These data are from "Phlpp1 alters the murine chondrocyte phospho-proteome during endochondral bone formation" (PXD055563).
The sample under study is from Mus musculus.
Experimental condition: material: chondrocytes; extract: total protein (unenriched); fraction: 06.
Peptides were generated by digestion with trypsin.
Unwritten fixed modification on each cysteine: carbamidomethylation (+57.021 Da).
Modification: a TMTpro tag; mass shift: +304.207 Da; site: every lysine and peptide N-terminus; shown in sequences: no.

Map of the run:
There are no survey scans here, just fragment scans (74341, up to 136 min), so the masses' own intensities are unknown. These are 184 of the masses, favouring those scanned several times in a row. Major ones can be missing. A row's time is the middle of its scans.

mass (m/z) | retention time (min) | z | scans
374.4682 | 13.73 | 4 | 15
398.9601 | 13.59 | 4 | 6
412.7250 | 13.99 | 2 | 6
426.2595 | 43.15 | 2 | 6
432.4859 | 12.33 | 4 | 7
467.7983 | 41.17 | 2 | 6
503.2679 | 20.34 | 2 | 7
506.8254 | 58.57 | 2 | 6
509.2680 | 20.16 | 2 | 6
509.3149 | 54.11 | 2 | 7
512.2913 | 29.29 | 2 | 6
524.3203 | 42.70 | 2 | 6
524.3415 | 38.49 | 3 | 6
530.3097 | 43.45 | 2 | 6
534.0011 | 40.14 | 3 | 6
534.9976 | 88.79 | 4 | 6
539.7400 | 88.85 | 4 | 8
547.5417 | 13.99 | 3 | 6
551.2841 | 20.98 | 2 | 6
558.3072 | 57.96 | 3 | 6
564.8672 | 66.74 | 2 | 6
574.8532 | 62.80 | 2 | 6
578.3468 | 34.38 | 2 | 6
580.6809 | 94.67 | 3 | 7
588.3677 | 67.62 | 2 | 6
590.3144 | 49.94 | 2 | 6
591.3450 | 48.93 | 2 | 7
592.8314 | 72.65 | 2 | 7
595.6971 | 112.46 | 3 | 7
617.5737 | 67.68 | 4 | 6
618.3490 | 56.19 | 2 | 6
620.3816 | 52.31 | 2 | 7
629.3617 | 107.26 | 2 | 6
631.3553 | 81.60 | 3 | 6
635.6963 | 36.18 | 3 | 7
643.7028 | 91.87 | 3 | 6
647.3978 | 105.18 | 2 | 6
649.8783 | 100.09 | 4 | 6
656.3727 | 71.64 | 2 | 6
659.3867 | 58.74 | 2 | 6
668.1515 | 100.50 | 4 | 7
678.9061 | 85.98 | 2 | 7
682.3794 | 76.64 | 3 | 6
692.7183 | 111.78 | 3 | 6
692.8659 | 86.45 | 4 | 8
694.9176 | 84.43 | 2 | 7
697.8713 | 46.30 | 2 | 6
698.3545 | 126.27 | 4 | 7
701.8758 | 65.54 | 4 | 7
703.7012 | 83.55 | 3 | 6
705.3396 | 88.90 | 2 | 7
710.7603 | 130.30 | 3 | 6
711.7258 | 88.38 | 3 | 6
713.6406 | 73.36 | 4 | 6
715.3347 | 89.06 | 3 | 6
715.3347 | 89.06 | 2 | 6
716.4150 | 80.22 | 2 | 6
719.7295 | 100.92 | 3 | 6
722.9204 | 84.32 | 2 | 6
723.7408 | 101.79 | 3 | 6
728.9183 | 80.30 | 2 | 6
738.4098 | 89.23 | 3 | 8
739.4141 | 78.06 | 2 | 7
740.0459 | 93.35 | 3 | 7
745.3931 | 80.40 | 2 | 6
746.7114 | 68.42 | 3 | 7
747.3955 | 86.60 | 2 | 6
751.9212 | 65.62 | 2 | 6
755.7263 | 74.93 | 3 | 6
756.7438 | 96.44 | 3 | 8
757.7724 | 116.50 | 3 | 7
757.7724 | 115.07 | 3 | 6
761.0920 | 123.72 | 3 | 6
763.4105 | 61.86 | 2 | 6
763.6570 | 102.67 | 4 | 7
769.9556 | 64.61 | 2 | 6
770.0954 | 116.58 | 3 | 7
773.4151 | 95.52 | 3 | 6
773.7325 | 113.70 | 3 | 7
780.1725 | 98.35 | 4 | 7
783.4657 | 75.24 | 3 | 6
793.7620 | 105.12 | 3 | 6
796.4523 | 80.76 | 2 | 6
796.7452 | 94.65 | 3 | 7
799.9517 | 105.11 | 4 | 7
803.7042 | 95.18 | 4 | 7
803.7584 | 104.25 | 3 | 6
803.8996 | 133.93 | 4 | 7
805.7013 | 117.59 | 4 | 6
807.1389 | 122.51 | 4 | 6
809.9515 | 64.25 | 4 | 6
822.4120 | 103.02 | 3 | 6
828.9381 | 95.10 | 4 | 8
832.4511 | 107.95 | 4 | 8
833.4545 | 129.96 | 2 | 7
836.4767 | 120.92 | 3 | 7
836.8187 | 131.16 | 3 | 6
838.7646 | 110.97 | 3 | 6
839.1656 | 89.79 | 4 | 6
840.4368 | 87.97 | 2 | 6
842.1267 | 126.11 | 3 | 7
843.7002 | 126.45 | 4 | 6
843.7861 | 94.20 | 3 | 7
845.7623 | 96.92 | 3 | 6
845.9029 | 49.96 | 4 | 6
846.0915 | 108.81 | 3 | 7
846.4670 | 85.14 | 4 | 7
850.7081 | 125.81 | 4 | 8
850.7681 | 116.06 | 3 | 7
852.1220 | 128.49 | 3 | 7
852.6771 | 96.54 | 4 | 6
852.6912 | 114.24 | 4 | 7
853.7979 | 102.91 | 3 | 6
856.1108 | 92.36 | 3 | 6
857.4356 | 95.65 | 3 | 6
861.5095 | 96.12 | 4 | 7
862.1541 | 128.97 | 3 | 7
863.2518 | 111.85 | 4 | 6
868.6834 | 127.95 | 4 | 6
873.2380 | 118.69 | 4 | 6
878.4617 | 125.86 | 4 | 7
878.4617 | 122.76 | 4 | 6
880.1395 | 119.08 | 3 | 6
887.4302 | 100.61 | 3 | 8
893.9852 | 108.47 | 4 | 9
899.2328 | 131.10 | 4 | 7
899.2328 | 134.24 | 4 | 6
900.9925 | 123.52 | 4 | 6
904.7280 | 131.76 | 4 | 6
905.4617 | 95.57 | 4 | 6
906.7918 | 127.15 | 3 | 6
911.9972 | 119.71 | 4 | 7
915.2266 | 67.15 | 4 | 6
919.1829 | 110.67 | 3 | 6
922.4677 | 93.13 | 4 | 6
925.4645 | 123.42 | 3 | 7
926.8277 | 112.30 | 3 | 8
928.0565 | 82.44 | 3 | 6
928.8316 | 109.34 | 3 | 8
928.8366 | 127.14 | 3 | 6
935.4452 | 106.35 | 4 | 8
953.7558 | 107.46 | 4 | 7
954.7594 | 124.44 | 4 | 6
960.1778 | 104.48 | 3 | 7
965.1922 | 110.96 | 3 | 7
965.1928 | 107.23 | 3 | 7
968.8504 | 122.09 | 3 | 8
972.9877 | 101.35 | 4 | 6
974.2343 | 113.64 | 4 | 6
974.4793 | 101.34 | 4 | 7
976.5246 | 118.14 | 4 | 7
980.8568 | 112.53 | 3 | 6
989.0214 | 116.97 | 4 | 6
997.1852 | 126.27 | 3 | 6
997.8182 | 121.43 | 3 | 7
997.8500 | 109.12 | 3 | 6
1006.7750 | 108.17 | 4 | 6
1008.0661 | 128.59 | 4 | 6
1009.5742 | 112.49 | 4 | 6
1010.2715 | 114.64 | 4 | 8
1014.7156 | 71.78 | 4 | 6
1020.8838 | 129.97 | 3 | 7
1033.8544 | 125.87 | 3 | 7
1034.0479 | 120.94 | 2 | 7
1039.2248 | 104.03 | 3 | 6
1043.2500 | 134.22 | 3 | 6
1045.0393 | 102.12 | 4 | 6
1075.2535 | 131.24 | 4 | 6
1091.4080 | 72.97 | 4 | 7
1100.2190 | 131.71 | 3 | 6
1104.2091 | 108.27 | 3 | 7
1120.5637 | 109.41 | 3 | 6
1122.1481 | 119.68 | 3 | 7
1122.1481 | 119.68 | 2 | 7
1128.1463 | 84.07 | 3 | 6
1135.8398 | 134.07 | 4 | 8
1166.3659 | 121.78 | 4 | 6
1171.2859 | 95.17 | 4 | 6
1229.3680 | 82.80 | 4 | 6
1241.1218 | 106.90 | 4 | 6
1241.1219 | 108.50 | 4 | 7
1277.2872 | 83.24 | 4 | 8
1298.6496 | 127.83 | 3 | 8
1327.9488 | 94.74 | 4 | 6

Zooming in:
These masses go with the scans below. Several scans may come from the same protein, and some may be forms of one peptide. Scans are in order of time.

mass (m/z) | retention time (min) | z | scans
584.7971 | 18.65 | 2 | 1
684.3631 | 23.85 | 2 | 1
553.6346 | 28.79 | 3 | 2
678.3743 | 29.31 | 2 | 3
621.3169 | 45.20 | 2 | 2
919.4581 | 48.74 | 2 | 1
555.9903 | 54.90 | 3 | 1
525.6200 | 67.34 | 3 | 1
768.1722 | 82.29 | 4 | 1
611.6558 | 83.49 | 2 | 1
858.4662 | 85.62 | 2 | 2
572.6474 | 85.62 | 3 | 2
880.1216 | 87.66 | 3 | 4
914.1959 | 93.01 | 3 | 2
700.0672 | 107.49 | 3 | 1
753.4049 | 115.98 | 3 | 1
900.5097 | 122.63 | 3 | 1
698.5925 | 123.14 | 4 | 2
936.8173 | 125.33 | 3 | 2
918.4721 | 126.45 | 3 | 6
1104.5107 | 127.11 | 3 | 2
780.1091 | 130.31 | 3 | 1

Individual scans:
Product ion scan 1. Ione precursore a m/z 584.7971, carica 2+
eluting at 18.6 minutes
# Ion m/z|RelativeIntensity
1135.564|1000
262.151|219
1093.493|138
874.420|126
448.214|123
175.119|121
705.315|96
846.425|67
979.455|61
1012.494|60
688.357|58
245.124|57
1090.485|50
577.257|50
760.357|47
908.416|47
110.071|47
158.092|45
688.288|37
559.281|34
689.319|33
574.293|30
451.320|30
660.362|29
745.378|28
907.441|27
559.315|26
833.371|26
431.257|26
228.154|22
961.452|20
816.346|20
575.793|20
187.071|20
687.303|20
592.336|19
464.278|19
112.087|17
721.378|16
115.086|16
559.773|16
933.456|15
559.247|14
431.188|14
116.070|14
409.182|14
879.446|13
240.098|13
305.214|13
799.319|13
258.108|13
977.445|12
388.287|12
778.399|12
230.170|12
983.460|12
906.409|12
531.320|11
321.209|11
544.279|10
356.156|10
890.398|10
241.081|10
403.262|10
ID: not identified

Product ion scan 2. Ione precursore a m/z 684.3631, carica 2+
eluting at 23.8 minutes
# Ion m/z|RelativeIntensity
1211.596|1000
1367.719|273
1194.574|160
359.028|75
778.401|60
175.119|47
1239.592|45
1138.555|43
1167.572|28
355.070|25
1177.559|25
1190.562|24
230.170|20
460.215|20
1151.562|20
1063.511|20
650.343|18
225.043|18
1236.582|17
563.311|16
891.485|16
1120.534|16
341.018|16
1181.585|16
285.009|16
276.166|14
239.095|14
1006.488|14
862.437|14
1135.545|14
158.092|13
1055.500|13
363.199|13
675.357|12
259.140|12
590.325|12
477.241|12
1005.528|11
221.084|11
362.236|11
ID: GGSGSQINSTR
ID confidence: 90%
Also possible: none in contention
Protein: mRNA decay activator protein ZFP36L2 (Zfp36l2, P23949)
Marked peaks:
175.12: y1
276.17: y2
363.20: y3
477.24: y4
590.33: y5
862.44: y8
1006.49: y10
362.24: b1
563.31: b4
650.34: b5
778.40: b6
891.49: b7
1005.53: b8
158.09: y1-NH3
259.14: y2-NH3
460.22: y4-NH3
675.36: parent-H2O²⁺
1367.72: parent

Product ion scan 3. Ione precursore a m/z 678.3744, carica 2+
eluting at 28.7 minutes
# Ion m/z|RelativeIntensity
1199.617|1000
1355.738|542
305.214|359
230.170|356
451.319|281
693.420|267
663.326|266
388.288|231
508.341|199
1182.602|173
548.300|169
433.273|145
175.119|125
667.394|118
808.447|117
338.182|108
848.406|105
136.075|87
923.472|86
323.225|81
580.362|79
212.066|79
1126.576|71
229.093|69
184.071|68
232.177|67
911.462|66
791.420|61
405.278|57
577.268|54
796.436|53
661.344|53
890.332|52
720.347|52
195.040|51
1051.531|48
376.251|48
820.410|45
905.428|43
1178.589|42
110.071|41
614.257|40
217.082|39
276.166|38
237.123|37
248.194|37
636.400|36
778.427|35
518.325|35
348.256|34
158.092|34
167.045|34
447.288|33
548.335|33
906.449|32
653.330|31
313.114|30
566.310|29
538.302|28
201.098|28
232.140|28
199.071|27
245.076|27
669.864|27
ID: QN[+0.9840]DGQGK
ID confidence: 99%
Also possible: none in contention
Protein: Bifunctional glutamate/proline--tRNA ligase (Eprs1, Q8CGC7)
Marked peaks:
451.32: y1
508.34: y2
636.40: y3
693.42: y4
808.45: y5
923.47: y6
433.27: b1
548.30: b2
663.33: b3
720.35: b4
848.41: b5
905.43: b6
791.42: y5-NH3
906.45: y6-NH3
405.28: a1
820.41: a5
669.86: parent-NH3²⁺
1355.74: parent
305.21: tag ion

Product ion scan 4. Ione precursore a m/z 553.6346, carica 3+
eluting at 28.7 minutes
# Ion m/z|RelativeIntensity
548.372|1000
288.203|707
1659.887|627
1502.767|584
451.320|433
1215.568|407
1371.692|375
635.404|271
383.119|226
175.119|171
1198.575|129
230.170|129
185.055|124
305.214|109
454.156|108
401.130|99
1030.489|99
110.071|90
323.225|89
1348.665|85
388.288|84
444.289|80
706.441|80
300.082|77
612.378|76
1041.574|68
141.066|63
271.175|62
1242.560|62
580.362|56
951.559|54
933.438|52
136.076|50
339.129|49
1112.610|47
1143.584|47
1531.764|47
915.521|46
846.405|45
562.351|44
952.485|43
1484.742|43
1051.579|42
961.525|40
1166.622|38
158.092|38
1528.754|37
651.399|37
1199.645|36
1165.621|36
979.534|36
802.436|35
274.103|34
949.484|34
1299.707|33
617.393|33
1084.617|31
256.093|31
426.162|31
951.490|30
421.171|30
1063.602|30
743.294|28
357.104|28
ID: RPAPSGGGGASGDLR
ID confidence: 99%
Also possible: none in contention
Protein: mRNA decay activator protein ZFP36L2 (Zfp36l2, P23949)
Marked peaks:
175.12: y1
288.20: y2
846.41: y10
933.44: y11
1030.49: y12
1198.58: y14
1041.57: b9
1112.61: b10
1199.65: b11
1371.69: b13
158.09: y1-NH3
271.18: y2-NH3
612.38: b3-NH3
1084.62: a10
305.21: tag ion

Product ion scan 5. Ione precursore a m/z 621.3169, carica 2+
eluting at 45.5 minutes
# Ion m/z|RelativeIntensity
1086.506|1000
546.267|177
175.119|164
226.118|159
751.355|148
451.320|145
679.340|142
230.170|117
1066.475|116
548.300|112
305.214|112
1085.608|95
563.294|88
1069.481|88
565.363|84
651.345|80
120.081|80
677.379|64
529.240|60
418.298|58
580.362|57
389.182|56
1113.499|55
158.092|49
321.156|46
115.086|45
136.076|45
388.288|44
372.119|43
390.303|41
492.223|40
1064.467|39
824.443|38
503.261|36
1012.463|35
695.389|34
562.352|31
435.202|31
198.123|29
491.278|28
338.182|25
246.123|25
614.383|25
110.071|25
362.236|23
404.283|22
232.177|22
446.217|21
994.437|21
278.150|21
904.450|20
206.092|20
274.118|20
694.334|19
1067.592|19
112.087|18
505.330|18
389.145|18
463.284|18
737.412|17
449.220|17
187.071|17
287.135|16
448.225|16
ID: GEGMPQYR
ID confidence: 99%
Also possible: none in contention
Protein: DnaJ homolog subfamily A member 2 (Dnaja2, Q9QYJ0)
Marked peaks:
175.12: y1
338.18: y2
563.29: y4
694.33: y5
751.36: y6
362.24: b1
491.28: b2
548.30: b3
679.34: b4
904.45: b6
158.09: y1-NH3
321.16: y2-NH3
546.27: y4-NH3
463.28: a2
651.35: a4
389.18: internal PQY
112.09: imm R-NH3
136.08: imm Y
305.21: tag ion

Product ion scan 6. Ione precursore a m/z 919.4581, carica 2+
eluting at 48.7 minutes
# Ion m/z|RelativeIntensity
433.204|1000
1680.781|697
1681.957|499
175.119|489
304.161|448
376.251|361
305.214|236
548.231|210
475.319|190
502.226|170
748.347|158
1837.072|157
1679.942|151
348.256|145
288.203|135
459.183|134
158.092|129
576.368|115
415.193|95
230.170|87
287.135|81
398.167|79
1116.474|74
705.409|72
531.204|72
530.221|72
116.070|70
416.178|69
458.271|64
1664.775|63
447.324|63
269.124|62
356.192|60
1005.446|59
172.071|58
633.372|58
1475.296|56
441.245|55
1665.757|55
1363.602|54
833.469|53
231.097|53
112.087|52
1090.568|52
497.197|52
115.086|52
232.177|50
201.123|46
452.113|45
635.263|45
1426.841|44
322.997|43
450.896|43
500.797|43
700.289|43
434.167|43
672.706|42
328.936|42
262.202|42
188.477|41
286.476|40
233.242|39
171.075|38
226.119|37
ID: AVTEQGAELSN[+0.9840]EER
ID confidence: 99%
Also possible: none in contention
Protein: 14-3-3 protein theta (Ywhaq, P68254)
Marked peaks:
175.12: y1
304.16: y2
433.20: y3
548.23: y4
635.26: y5
748.35: y6
1005.45: y9
1363.60: y12
376.25: b1
475.32: b2
576.37: b3
705.41: b4
833.47: b5
1090.57: b8
158.09: y1-NH3
287.14: y2-NH3
415.19: y3-H2O
416.18: y3-NH3
530.22: y4-H2O
531.20: y4-NH3
1116.47: y10-NH3
348.26: a1
447.32: a2
201.12: internal VT
231.10: internal TE
112.09: imm R-NH3
305.21: tag ion

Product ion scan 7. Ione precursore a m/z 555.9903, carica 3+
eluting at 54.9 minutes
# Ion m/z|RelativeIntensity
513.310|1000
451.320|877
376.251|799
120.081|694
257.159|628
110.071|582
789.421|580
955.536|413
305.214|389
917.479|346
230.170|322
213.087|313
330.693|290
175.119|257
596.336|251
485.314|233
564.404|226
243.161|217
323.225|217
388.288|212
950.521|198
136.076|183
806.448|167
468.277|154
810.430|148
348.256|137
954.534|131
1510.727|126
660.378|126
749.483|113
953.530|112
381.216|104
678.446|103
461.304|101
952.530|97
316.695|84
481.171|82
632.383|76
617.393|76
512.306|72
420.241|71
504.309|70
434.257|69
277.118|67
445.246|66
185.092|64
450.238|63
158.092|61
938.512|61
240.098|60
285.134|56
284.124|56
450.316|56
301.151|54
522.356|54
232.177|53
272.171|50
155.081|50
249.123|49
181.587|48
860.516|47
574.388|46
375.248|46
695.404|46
ID: AHFEQANIK
ID confidence: 99%
Also possible: none in contention
Protein: Nuclear pore complex protein Nup54 (Nup54, Q8BTS4)
Marked peaks:
451.32: y1
564.40: y2
678.45: y3
749.48: y4
375.25: y4²⁺
376.25: b1
513.31: b2
257.16: b2²⁺
660.38: b3
330.69: b3²⁺
789.42: b4
917.48: b5
860.52: y5-NH3
450.24: b5-H2O²⁺
348.26: a1
485.31: a2
632.38: a3
249.12: internal FE-CO
277.12: internal FE
285.13: internal HF
110.07: imm H
120.08: imm F
305.21: tag ion

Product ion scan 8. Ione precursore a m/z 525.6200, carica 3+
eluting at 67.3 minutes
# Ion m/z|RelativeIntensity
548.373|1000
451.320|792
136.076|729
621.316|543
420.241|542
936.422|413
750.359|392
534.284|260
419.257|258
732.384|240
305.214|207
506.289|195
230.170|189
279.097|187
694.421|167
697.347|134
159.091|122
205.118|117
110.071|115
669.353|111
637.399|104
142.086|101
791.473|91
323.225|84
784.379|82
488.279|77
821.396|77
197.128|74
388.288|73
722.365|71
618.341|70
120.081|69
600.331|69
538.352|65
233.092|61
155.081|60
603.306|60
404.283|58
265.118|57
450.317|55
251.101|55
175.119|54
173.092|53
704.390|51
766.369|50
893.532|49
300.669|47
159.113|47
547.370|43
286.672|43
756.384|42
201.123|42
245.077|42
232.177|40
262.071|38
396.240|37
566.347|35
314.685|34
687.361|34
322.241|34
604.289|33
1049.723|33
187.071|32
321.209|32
ID: DNYSPGWK
ID confidence: 99%
Also possible: none in contention
Protein: Bifunctional glutamate/proline--tRNA ligase (Eprs1, Q8CGC7)
Marked peaks:
451.32: y1
637.40: y2
694.42: y3
791.47: y4
396.24: y4²⁺
420.24: b1
534.28: b2
697.35: b3
784.38: b4
766.37: b4-H2O
506.29: a2
669.35: a3
756.38: a4
136.08: imm Y
159.09: imm W
305.21: tag ion

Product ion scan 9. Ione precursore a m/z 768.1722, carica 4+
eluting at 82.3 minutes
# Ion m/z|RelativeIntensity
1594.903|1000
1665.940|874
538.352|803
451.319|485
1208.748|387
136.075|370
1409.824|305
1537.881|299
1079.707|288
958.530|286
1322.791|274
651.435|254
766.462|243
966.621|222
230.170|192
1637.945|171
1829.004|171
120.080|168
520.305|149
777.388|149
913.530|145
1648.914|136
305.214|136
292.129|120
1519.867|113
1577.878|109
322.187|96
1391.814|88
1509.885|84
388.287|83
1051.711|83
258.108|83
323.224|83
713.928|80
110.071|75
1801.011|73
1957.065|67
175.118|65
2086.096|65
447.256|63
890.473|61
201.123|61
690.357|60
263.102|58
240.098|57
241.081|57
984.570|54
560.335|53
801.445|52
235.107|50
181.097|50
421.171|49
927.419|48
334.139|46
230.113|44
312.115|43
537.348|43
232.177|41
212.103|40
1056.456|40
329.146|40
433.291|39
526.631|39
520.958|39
ID: KQTIENSQGAYQEAFDISK
ID confidence: 99%
Also possible: none in contention
Protein: 14-3-3 protein theta (Ywhaq, P68254)
Marked peaks:
451.32: y1
538.35: y2
651.44: y3
766.46: y4
913.53: y5
984.57: y6
433.29: b2²⁺
966.62: b3
1079.71: b4
1208.75: b5
1322.79: b6
1409.82: b7
1537.88: b8
1594.90: b9
1665.94: b10
1829.00: b11
1957.07: b12
2086.10: b13
1391.81: b7-H2O
1519.87: b8-H2O
1577.88: b9-NH3
1648.91: b10-NH3
1051.71: a4
1509.89: a8
1637.95: a10
1801.01: a11
201.12: internal IS
212.10: internal QT-H2O
230.11: internal QT
235.11: internal AY
240.10: internal QE-H2O
258.11: internal QE
263.10: internal FD
292.13: internal YQ
329.15: internal QEA
334.14: internal AFD
421.17: internal YQE
120.08: imm F
136.08: imm Y
305.21: tag ion

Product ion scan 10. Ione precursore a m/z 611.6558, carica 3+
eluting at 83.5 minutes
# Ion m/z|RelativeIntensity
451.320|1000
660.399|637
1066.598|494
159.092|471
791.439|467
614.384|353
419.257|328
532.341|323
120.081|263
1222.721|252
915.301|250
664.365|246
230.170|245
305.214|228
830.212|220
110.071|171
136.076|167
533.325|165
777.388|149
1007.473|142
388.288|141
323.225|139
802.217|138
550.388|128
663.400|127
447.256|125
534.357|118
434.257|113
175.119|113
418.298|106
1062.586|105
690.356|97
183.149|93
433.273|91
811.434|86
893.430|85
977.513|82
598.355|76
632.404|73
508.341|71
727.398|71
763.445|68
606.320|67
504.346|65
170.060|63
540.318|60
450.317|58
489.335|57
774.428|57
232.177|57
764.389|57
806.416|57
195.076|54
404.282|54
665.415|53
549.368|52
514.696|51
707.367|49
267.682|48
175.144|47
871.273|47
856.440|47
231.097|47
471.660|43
ID: NLQMWEEM[+15.9949]K
ID confidence: 99%
Also possible: none in contention
Protein: Bifunctional glutamate/proline--tRNA ligase (Eprs1, Q8CGC7)
Marked peaks:
451.32: y1
598.36: y2
727.40: y3
856.44: y4
419.26: b1
532.34: b2
660.40: b3
791.44: b4
977.51: b5
534.36: y2-CH4SO
663.40: y3-CH4SO
504.35: a2
632.40: a3
763.45: a4
159.09: imm W
305.21: tag ion
Likely co-fragmented peptide: WDTGENPIYK (3+, m/z 611.00): b2 606.32, y2 614.38, b3 707.37, b4 764.39, b5 893.43, b6 1007.47

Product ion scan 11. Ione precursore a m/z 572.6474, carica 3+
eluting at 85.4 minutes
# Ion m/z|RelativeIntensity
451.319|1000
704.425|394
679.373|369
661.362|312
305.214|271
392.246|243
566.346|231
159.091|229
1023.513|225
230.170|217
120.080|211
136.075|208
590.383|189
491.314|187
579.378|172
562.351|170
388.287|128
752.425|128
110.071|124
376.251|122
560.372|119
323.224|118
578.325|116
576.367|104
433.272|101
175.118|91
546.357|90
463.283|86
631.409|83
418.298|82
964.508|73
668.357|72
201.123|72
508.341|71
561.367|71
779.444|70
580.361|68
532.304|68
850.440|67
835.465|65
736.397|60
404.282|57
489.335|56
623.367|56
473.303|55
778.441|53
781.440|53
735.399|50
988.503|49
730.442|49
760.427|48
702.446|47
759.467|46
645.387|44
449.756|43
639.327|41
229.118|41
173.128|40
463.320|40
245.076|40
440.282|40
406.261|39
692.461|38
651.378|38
ID: SVVNMEWDK
ID confidence: 99%
Also possible: none in contention
Protein: Bifunctional glutamate/proline--tRNA ligase (Eprs1, Q8CGC7)
Marked peaks:
451.32: y1
566.35: y2
752.43: y3
392.25: b1
491.31: b2
590.38: b3
704.43: b4
835.47: b5
964.51: b6
735.40: y3-NH3
473.30: b2-H2O
463.32: a2
159.09: imm W
305.21: tag ion

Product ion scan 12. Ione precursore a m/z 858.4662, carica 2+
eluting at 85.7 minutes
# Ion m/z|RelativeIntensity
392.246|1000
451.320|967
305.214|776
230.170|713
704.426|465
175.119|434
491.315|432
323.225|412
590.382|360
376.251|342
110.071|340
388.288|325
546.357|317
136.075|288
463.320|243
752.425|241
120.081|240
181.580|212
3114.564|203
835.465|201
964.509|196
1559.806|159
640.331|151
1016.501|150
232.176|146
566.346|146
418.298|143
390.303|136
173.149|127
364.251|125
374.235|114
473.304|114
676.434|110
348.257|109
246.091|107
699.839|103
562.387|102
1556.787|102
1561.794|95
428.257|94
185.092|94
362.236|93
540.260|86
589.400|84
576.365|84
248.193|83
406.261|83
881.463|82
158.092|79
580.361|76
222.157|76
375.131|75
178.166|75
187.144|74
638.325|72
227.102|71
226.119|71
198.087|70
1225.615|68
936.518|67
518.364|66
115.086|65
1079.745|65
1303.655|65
Same neutral mass as scan 11, at another charge and at about the same time. The peaks in common include scan 11's b2, b3, b4, b5, b6, y1, y2 and y3.
ID: SVVNMEWDK
ID confidence: 99%
Also possible: none in contention
Protein: Bifunctional glutamate/proline--tRNA ligase (Eprs1, Q8CGC7)
Marked peaks:
451.32: y1
566.35: y2
752.43: y3
881.46: y4
1225.62: y7
392.25: b1
491.32: b2
590.38: b3
704.43: b4
835.47: b5
964.51: b6
473.30: b2-H2O
364.25: a1
463.32: a2
562.39: a3
676.43: a4
936.52: a6
375.13: internal NME
305.21: tag ion

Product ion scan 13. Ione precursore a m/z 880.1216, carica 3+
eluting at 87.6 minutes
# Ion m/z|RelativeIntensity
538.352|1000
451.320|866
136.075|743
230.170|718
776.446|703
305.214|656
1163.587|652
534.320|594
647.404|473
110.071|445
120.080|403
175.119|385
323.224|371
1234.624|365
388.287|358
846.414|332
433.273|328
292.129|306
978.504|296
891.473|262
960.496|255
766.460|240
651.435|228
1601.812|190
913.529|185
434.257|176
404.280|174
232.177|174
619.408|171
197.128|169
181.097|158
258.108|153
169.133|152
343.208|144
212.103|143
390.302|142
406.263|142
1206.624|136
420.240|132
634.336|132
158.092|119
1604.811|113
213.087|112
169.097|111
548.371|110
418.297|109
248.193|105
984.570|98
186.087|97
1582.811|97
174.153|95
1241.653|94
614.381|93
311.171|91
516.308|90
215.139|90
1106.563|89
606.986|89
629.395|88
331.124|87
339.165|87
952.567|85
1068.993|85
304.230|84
Relative to scan 9, the neutral mass is about 431.32 Da lighter. Recurring here: that scan's y1, y2, y3, y4, y5 and y6. Shifted by that mass: scan 9's b6 to 891.47 (b5 here), b7 to 978.50 (b6 here), b8 to 1106.56 (b7 here), b9 to 1163.59 (b8 here), b10 to 1234.62 (b9 here).
ID: QTIEN[+0.9840]SQGAYQEAFDISK
ID confidence: 99%
Also possible: none in contention
Protein: 14-3-3 protein theta (Ywhaq, P68254)
Marked peaks:
451.32: y1
538.35: y2
651.44: y3
766.46: y4
913.53: y5
984.57: y6
433.27: b1
534.32: b2
647.40: b3
776.45: b4
891.47: b5
978.50: b6
1106.56: b7
1163.59: b8
1234.62: b9
516.31: b2-H2O
629.40: b3-H2O
960.50: b6-H2O
619.41: a3
1206.62: a9
158.09: internal QG-CO
186.09: internal QG
197.13: internal TI-H2O
215.14: internal TI
258.11: internal QE
292.13: internal YQ
331.12: internal N[+0.9840]SQ
120.08: imm F
136.08: imm Y
305.21: tag ion

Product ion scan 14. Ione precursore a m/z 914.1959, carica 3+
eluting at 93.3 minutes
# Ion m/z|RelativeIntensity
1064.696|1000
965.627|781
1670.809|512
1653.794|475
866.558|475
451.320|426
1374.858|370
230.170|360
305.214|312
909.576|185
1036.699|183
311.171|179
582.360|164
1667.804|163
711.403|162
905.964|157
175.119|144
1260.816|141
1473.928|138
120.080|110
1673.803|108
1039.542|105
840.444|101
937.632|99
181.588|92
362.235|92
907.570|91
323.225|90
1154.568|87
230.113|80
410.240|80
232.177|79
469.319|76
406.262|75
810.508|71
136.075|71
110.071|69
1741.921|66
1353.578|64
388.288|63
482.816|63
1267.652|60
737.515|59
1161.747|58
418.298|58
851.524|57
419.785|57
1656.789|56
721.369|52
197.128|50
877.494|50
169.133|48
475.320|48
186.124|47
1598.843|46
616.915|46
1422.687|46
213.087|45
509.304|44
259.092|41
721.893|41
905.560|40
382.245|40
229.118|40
ID: KEVVPVNVLDAQEEMK
ID confidence: 99%
Also possible: none in contention
Protein: Bifunctional glutamate/proline--tRNA ligase (Eprs1, Q8CGC7)
Marked peaks:
451.32: y1
582.36: y2
711.40: y3
840.44: y4
1039.54: y6
1154.57: y7
1267.65: y8
737.52: b1
866.56: b2
965.63: b3
1064.70: b4
1161.75: b5
1260.82: b6
1374.86: b7
1473.93: b8
851.52: b10²⁺
937.63: a3
1036.70: a4
169.13: internal VP-CO
197.13: internal VP
229.12: internal EV
259.09: internal EE
311.17: internal PVN
410.24: internal VPVN
305.21: tag ion

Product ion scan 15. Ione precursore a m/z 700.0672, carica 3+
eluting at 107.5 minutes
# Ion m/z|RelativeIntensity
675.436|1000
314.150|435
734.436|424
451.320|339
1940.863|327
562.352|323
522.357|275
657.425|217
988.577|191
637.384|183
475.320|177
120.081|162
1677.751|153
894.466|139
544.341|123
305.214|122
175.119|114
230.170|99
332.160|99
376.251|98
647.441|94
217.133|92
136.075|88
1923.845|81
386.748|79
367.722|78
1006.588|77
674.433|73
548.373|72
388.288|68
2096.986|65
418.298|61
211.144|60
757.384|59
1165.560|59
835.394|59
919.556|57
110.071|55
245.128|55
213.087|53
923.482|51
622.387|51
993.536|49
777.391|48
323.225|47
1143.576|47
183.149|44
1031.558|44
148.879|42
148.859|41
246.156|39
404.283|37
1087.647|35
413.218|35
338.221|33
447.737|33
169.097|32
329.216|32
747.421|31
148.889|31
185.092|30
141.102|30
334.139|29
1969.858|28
ID: AVSLPFSVVCPDAK
ID confidence: 99%
Also possible: none in contention
Protein: Progranulin (Grn, P28798)
Marked peaks:
451.32: y1
522.36: y2
637.38: y3
734.44: y4
367.72: y4²⁺
894.47: y5
447.74: y5²⁺
993.54: y6
376.25: b1
475.32: b2
562.35: b3
675.44: b4
919.56: b6
1006.59: b7
544.34: b3-H2O
657.43: b4-H2O
988.58: b7-H2O
1087.65: b8-H2O
647.44: a4
183.15: internal LP-CO
185.09: internal PD-CO
211.14: internal LP
213.09: internal PD
217.13: internal PF-CO
245.13: internal PF
314.15: internal PFS-H2O
332.16: internal PFS
120.08: imm F
305.21: tag ion

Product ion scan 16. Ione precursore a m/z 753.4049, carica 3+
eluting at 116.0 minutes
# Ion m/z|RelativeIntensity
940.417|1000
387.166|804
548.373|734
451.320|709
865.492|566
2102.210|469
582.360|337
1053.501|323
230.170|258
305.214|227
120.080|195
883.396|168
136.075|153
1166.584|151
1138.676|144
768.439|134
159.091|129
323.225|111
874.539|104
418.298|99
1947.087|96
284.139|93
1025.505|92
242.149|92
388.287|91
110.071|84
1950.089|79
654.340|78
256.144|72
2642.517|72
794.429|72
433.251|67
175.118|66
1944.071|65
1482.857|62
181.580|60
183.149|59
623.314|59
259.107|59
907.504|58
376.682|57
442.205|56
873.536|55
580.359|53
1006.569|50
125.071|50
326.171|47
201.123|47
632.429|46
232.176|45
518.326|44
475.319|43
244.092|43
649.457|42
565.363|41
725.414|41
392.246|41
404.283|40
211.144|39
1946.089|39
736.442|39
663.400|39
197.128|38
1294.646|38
ID: GTCEMGILQVPWMK
ID confidence: 99%
Also possible: none in contention
Protein: Progranulin (Grn, P28798)
Marked peaks:
451.32: y1
582.36: y2
768.44: y3
865.49: y4
433.25: y4²⁺
623.31: b3
883.40: b5
940.42: b6
1053.50: b7
1166.58: b8
1294.65: b9
1025.51: a7
159.09: imm W
305.21: tag ion

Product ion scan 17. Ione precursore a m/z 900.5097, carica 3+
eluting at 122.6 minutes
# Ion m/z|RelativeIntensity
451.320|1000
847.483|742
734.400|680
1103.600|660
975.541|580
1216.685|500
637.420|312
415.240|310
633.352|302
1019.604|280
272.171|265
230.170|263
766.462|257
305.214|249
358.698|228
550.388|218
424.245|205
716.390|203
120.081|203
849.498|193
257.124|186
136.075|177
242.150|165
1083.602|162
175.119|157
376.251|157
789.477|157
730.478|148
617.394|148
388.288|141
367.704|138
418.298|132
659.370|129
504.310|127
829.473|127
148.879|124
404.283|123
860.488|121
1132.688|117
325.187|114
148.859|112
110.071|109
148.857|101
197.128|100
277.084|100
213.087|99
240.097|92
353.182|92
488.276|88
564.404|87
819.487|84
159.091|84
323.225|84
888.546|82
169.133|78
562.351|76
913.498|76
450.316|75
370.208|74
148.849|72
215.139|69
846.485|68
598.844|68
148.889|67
ID: AQETLQQLTSVLGLM[+15.9949]ESVK
ID confidence: 99%
Also possible: none in contention
Protein: Perilipin-3 (Plin3, Q9DBG5)
Marked peaks:
451.32: y1
550.39: y2
637.42: y3
766.46: y4
913.50: y5
1083.60: y7
598.84: y8²⁺
376.25: b1
504.31: b2
633.35: b3
734.40: b4
847.48: b5
975.54: b6
1103.60: b7
1216.69: b8
849.50: y5-CH4SO
1019.60: y7-CH4SO
1132.69: y8-CH4SO
716.39: b4-H2O
829.47: b5-H2O
819.49: a5
197.13: internal TL-H2O
215.14: internal TL
242.15: internal LQ
257.12: internal QQ
277.08: internal M[+15.9949]E
370.21: internal LQQ
305.21: tag ion

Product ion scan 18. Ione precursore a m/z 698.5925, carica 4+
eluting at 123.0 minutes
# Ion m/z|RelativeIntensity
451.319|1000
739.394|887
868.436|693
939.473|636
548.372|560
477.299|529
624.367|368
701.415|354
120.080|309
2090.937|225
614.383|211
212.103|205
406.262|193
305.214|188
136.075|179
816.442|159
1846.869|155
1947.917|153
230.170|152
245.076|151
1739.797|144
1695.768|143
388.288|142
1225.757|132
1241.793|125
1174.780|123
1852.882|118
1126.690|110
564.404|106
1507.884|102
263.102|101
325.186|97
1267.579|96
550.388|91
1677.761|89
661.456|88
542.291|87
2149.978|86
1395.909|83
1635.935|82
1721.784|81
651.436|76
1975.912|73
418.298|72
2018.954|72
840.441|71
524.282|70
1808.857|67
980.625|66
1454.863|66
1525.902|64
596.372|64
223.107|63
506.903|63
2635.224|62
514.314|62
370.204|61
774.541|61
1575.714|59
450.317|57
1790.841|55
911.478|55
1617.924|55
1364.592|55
ID: TAFDEAIAELDTLNEDSYK plus a calcium ion in place of two protons (+37.947 Da), site not determined
ID confidence: 90%
Also possible: none in contention
Protein: 14-3-3 protein theta (Ywhaq, P68254)
Marked peaks:
451.32: y1
614.38: y2
701.42: y3
816.44: y4
1739.80: y12
1852.88: y13
406.26: b1
477.30: b2
624.37: b3
739.39: b4
868.44: b5
939.47: b6
1846.87: b14
1975.91: b15
2090.94: b16
1721.78: y12-H2O
2149.98: y16-H2O
596.37: a3
840.44: a5
911.48: a6
1947.92: a15
245.08: internal DE
263.10: internal FD
120.08: imm F
136.08: imm Y
305.21: tag ion

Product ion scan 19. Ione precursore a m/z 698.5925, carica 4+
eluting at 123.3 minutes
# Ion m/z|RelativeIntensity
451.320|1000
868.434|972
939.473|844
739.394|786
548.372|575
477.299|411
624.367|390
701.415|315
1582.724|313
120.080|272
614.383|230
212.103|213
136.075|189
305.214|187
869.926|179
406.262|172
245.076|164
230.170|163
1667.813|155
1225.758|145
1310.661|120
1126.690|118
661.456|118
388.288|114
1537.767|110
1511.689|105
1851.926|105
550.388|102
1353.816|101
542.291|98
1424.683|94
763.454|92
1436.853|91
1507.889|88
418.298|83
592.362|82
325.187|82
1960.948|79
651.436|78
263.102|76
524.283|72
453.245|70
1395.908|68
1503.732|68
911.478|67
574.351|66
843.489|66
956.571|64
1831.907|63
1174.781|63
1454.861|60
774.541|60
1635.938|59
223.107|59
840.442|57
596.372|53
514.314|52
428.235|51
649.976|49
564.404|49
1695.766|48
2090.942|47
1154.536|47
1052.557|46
The same precursor as scan 18 and at about the same time. A modification may sit on another residue here, which would move the fragments between the two sites. Recurring here: that scan's b3, b4, b5, b6, b16, y1, y2 and y3.
ID: TAFDEAIAELDTLNEDSYK with a calcium ion in place of two protons (+37.947 Da) (unlocalised)
ID confidence: 90%
Also possible: none in contention
Protein: 14-3-3 protein theta (Ywhaq, P68254)
Marked peaks:
451.32: y1
614.38: y2
701.42: y3
406.26: b1
477.30: b2
624.37: b3
739.39: b4
868.43: b5
939.47: b6
1052.56: b7
2090.94: b16
596.37: a3
840.44: a5
911.48: a6
245.08: internal DE
263.10: internal FD
120.08: imm F
136.08: imm Y
305.21: tag ion

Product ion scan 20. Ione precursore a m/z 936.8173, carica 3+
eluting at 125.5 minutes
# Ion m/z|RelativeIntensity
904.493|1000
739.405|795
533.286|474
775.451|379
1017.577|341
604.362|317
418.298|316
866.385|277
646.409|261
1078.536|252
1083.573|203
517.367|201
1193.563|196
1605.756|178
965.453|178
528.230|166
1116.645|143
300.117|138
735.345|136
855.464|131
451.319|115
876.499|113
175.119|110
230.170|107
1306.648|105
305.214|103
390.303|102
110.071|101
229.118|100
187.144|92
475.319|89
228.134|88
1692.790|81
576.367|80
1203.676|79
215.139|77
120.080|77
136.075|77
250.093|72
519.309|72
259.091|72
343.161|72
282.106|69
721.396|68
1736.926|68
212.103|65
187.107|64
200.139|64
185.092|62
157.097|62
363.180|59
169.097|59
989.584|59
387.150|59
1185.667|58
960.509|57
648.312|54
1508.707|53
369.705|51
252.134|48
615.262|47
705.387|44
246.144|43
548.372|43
ID: LVEEEIVSPSDLDLVMSDGLGMR
ID confidence: 99%
Also possible: none in contention
Protein: Lambda-crystallin homolog (Cryl1, Q99KP3)
Marked peaks:
175.12: y1
363.18: y3
533.29: y5
648.31: y6
735.35: y7
866.39: y8
965.45: y9
1078.54: y10
1193.56: y11
1306.65: y12
1508.71: y14
1605.76: y15
1692.79: y16
418.30: b1
517.37: b2
646.41: b3
775.45: b4
904.49: b5
1017.58: b6
1116.65: b7
1203.68: b8
1185.67: b8-H2O
390.30: a1
876.50: a5
989.58: a6
157.10: internal SP-CO
169.10: internal VS-H2O
185.09: internal SP
187.11: internal VS
228.13: internal GLG
229.12: internal VE
259.09: internal EE
282.11: internal PSD-H2O
300.12: internal PSD
343.16: internal DGLG
387.15: internal SPSD
528.23: internal PSDLD
305.21: tag ion

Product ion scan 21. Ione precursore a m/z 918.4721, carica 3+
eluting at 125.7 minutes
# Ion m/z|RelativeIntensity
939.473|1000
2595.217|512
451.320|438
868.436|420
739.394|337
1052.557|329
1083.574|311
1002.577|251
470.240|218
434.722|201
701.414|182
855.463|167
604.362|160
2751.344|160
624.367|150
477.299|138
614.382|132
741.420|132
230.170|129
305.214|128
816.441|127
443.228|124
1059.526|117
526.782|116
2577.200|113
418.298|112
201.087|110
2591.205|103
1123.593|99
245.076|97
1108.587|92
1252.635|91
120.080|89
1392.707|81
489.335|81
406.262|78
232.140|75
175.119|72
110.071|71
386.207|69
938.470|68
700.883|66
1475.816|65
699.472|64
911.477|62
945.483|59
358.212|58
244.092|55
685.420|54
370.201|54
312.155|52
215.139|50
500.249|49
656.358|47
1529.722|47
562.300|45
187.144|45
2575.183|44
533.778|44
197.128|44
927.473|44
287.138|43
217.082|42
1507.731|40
Compared with scan 18, this peptide measures about 37.95 Da lighter. Recurring here: that scan's b3, b4, b5, b6, y1, y2, y3 and y4.
ID: TAFDEAIAELDTLNEDSYK
ID confidence: 99%
Also possible: none in contention
Protein: 14-3-3 protein theta (Ywhaq, P68254)
Marked peaks:
451.32: y1
614.38: y2
701.41: y3
816.44: y4
945.48: y5
1059.53: y6
406.26: b1
477.30: b2
624.37: b3
739.39: b4
868.44: b5
939.47: b6
1052.56: b7
1123.59: b8
1252.64: b9
927.47: y5-H2O
911.48: a6
187.14: internal TL-CO
197.13: internal TL-H2O
201.09: internal EA
215.14: internal TL
217.08: internal DT
244.09: internal NE
245.08: internal DE
120.08: imm F
305.21: tag ion

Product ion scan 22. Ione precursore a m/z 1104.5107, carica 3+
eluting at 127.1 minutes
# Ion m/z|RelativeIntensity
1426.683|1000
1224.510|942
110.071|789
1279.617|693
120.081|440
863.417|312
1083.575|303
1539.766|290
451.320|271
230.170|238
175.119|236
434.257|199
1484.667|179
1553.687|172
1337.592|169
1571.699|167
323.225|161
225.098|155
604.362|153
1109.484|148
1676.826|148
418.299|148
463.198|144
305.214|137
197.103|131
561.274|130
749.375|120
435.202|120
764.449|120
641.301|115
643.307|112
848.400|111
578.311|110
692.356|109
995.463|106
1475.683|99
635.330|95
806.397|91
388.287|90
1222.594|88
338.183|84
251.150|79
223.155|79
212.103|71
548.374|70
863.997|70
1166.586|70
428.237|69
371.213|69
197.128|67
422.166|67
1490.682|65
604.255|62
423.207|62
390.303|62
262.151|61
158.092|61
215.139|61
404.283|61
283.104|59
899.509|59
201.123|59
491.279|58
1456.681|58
ID: EGSGGGGGMDDIFSHIFGGGLFGFM[+15.9949]GNQSR
ID confidence: 99%
Also possible: none in contention
Protein: DnaJ homolog subfamily A member 2 (Dnaja2, Q9QYJ0)
Marked peaks:
175.12: y1
262.15: y2
561.27: y5
1490.68: y14
434.26: b1
491.28: b2
578.31: b3
635.33: b4
692.36: b5
749.38: b6
806.40: b7
863.42: b8
1109.48: b10
1224.51: b11
1337.59: b12
1484.67: b13
1571.70: b14
158.09: y1-NH3
848.40: y8-CH4SO
995.46: y9-CH4SO
1222.59: y12-CH4SO
1279.62: y13-CH4SO
1426.68: y14-CH4SO
1539.77: y15-CH4SO
1676.83: y16-CH4SO
1553.69: b14-H2O
197.10: internal SH-CO
223.16: internal HI-CO
225.10: internal SH
251.15: internal HI
338.18: internal SHI
110.07: imm H
120.08: imm F
305.21: tag ion

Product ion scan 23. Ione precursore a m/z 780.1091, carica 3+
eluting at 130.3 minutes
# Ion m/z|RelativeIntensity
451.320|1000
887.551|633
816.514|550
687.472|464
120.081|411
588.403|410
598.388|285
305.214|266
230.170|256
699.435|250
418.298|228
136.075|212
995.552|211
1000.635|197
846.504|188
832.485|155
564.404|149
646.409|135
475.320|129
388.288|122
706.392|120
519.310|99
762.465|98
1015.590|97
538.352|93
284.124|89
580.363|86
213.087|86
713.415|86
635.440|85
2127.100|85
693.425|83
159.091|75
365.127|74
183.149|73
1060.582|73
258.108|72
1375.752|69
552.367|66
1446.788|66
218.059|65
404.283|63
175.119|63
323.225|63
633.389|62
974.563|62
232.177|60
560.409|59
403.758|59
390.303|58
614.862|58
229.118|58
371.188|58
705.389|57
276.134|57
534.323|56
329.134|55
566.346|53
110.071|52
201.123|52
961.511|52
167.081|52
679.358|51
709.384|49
ID: IGLVEALCGFQFTFK
ID confidence: 99%
Also possible: none in contention
Protein: DnaJ homolog subfamily A member 2 (Dnaja2, Q9QYJ0)
Marked peaks:
451.32: y1
598.39: y2
699.44: y3
846.50: y4
974.56: y5
418.30: b1
475.32: b2
588.40: b3
687.47: b4
816.51: b5
887.55: b6
1000.64: b7
390.30: a1
560.41: a3
201.12: internal VE-CO
218.06: internal CG
229.12: internal VE
276.13: internal FQ
365.13: internal CGF
120.08: imm F
305.21: tag ion

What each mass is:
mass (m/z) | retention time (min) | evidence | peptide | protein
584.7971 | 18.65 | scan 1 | not assigned | -
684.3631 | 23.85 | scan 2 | GGSGSQINSTR | Zfp36l2
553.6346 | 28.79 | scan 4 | RPAPSGGGGASGDLR | Zfp36l2
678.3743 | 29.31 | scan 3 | QN[+0.9840]DGQGK | Eprs1
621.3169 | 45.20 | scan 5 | GEGMPQYR | Dnaja2
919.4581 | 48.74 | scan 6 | AVTEQGAELSN[+0.9840]EER | Ywhaq
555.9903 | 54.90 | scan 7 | AHFEQANIK | Nup54
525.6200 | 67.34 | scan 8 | DNYSPGWK | Eprs1
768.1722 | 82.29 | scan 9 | KQTIENSQGAYQEAFDISK | Ywhaq
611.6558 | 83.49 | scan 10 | NLQMWEEM[+15.9949]K | Eprs1
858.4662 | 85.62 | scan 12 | SVVNMEWDK | Eprs1
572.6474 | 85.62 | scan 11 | SVVNMEWDK | Eprs1
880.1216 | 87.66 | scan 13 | QTIEN[+0.9840]SQGAYQEAFDISK | Ywhaq
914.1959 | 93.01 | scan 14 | KEVVPVNVLDAQEEMK | Eprs1
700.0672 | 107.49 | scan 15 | AVSLPFSVVCPDAK | Grn
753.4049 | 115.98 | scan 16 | GTCEMGILQVPWMK | Grn
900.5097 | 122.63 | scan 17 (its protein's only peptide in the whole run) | AQETLQQLTSVLGLM[+15.9949]ESVK | Plin3 (rests on one peptide)
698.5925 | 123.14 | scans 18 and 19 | TAFDEAIAELDTLNEDSYK plus a calcium ion in place of two protons (+37.947 Da), site not determined | Ywhaq
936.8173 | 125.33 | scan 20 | LVEEEIVSPSDLDLVMSDGLGMR | Cryl1
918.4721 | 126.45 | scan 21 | TAFDEAIAELDTLNEDSYK | Ywhaq
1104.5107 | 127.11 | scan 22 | EGSGGGGGMDDIFSHIFGGGLFGFM[+15.9949]GNQSR | Dnaja2
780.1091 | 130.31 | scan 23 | IGLVEALCGFQFTFK | Dnaja2

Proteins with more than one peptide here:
- Scans 2 and 4: 2 peptides of mRNA decay activator protein ZFP36L2 (Zfp36l2, P23949). These scans cover residues 145-155 and 224-238 of its 484 residues.
- Scans 3, 8, 10, 11, 12 and 14: 5 peptides of Bifunctional glutamate/proline--tRNA ligase (Eprs1, Q8CGC7). These scans cover residues 319-327, 483-491, 513-528, 981-987 and 1347-1354 of its 1512 residues.
- Scans 5, 22 and 23: 3 peptides of DnaJ homolog subfamily A member 2 (Dnaja2, Q9QYJ0). These scans cover residues 76-105, 273-287 and 314-321 of its 412 residues.
- Scans 6, 9, 13, 18, 19 and 21: 4 peptides of 14-3-3 protein theta (Ywhaq, P68254). These scans cover residues 28-41, 139-157 and 194-212 of its 245 residues.
- Scans 15 and 16: 2 peptides of Progranulin (Grn, P28798). These scans cover residues 198-211 and 331-344 of its 589 residues.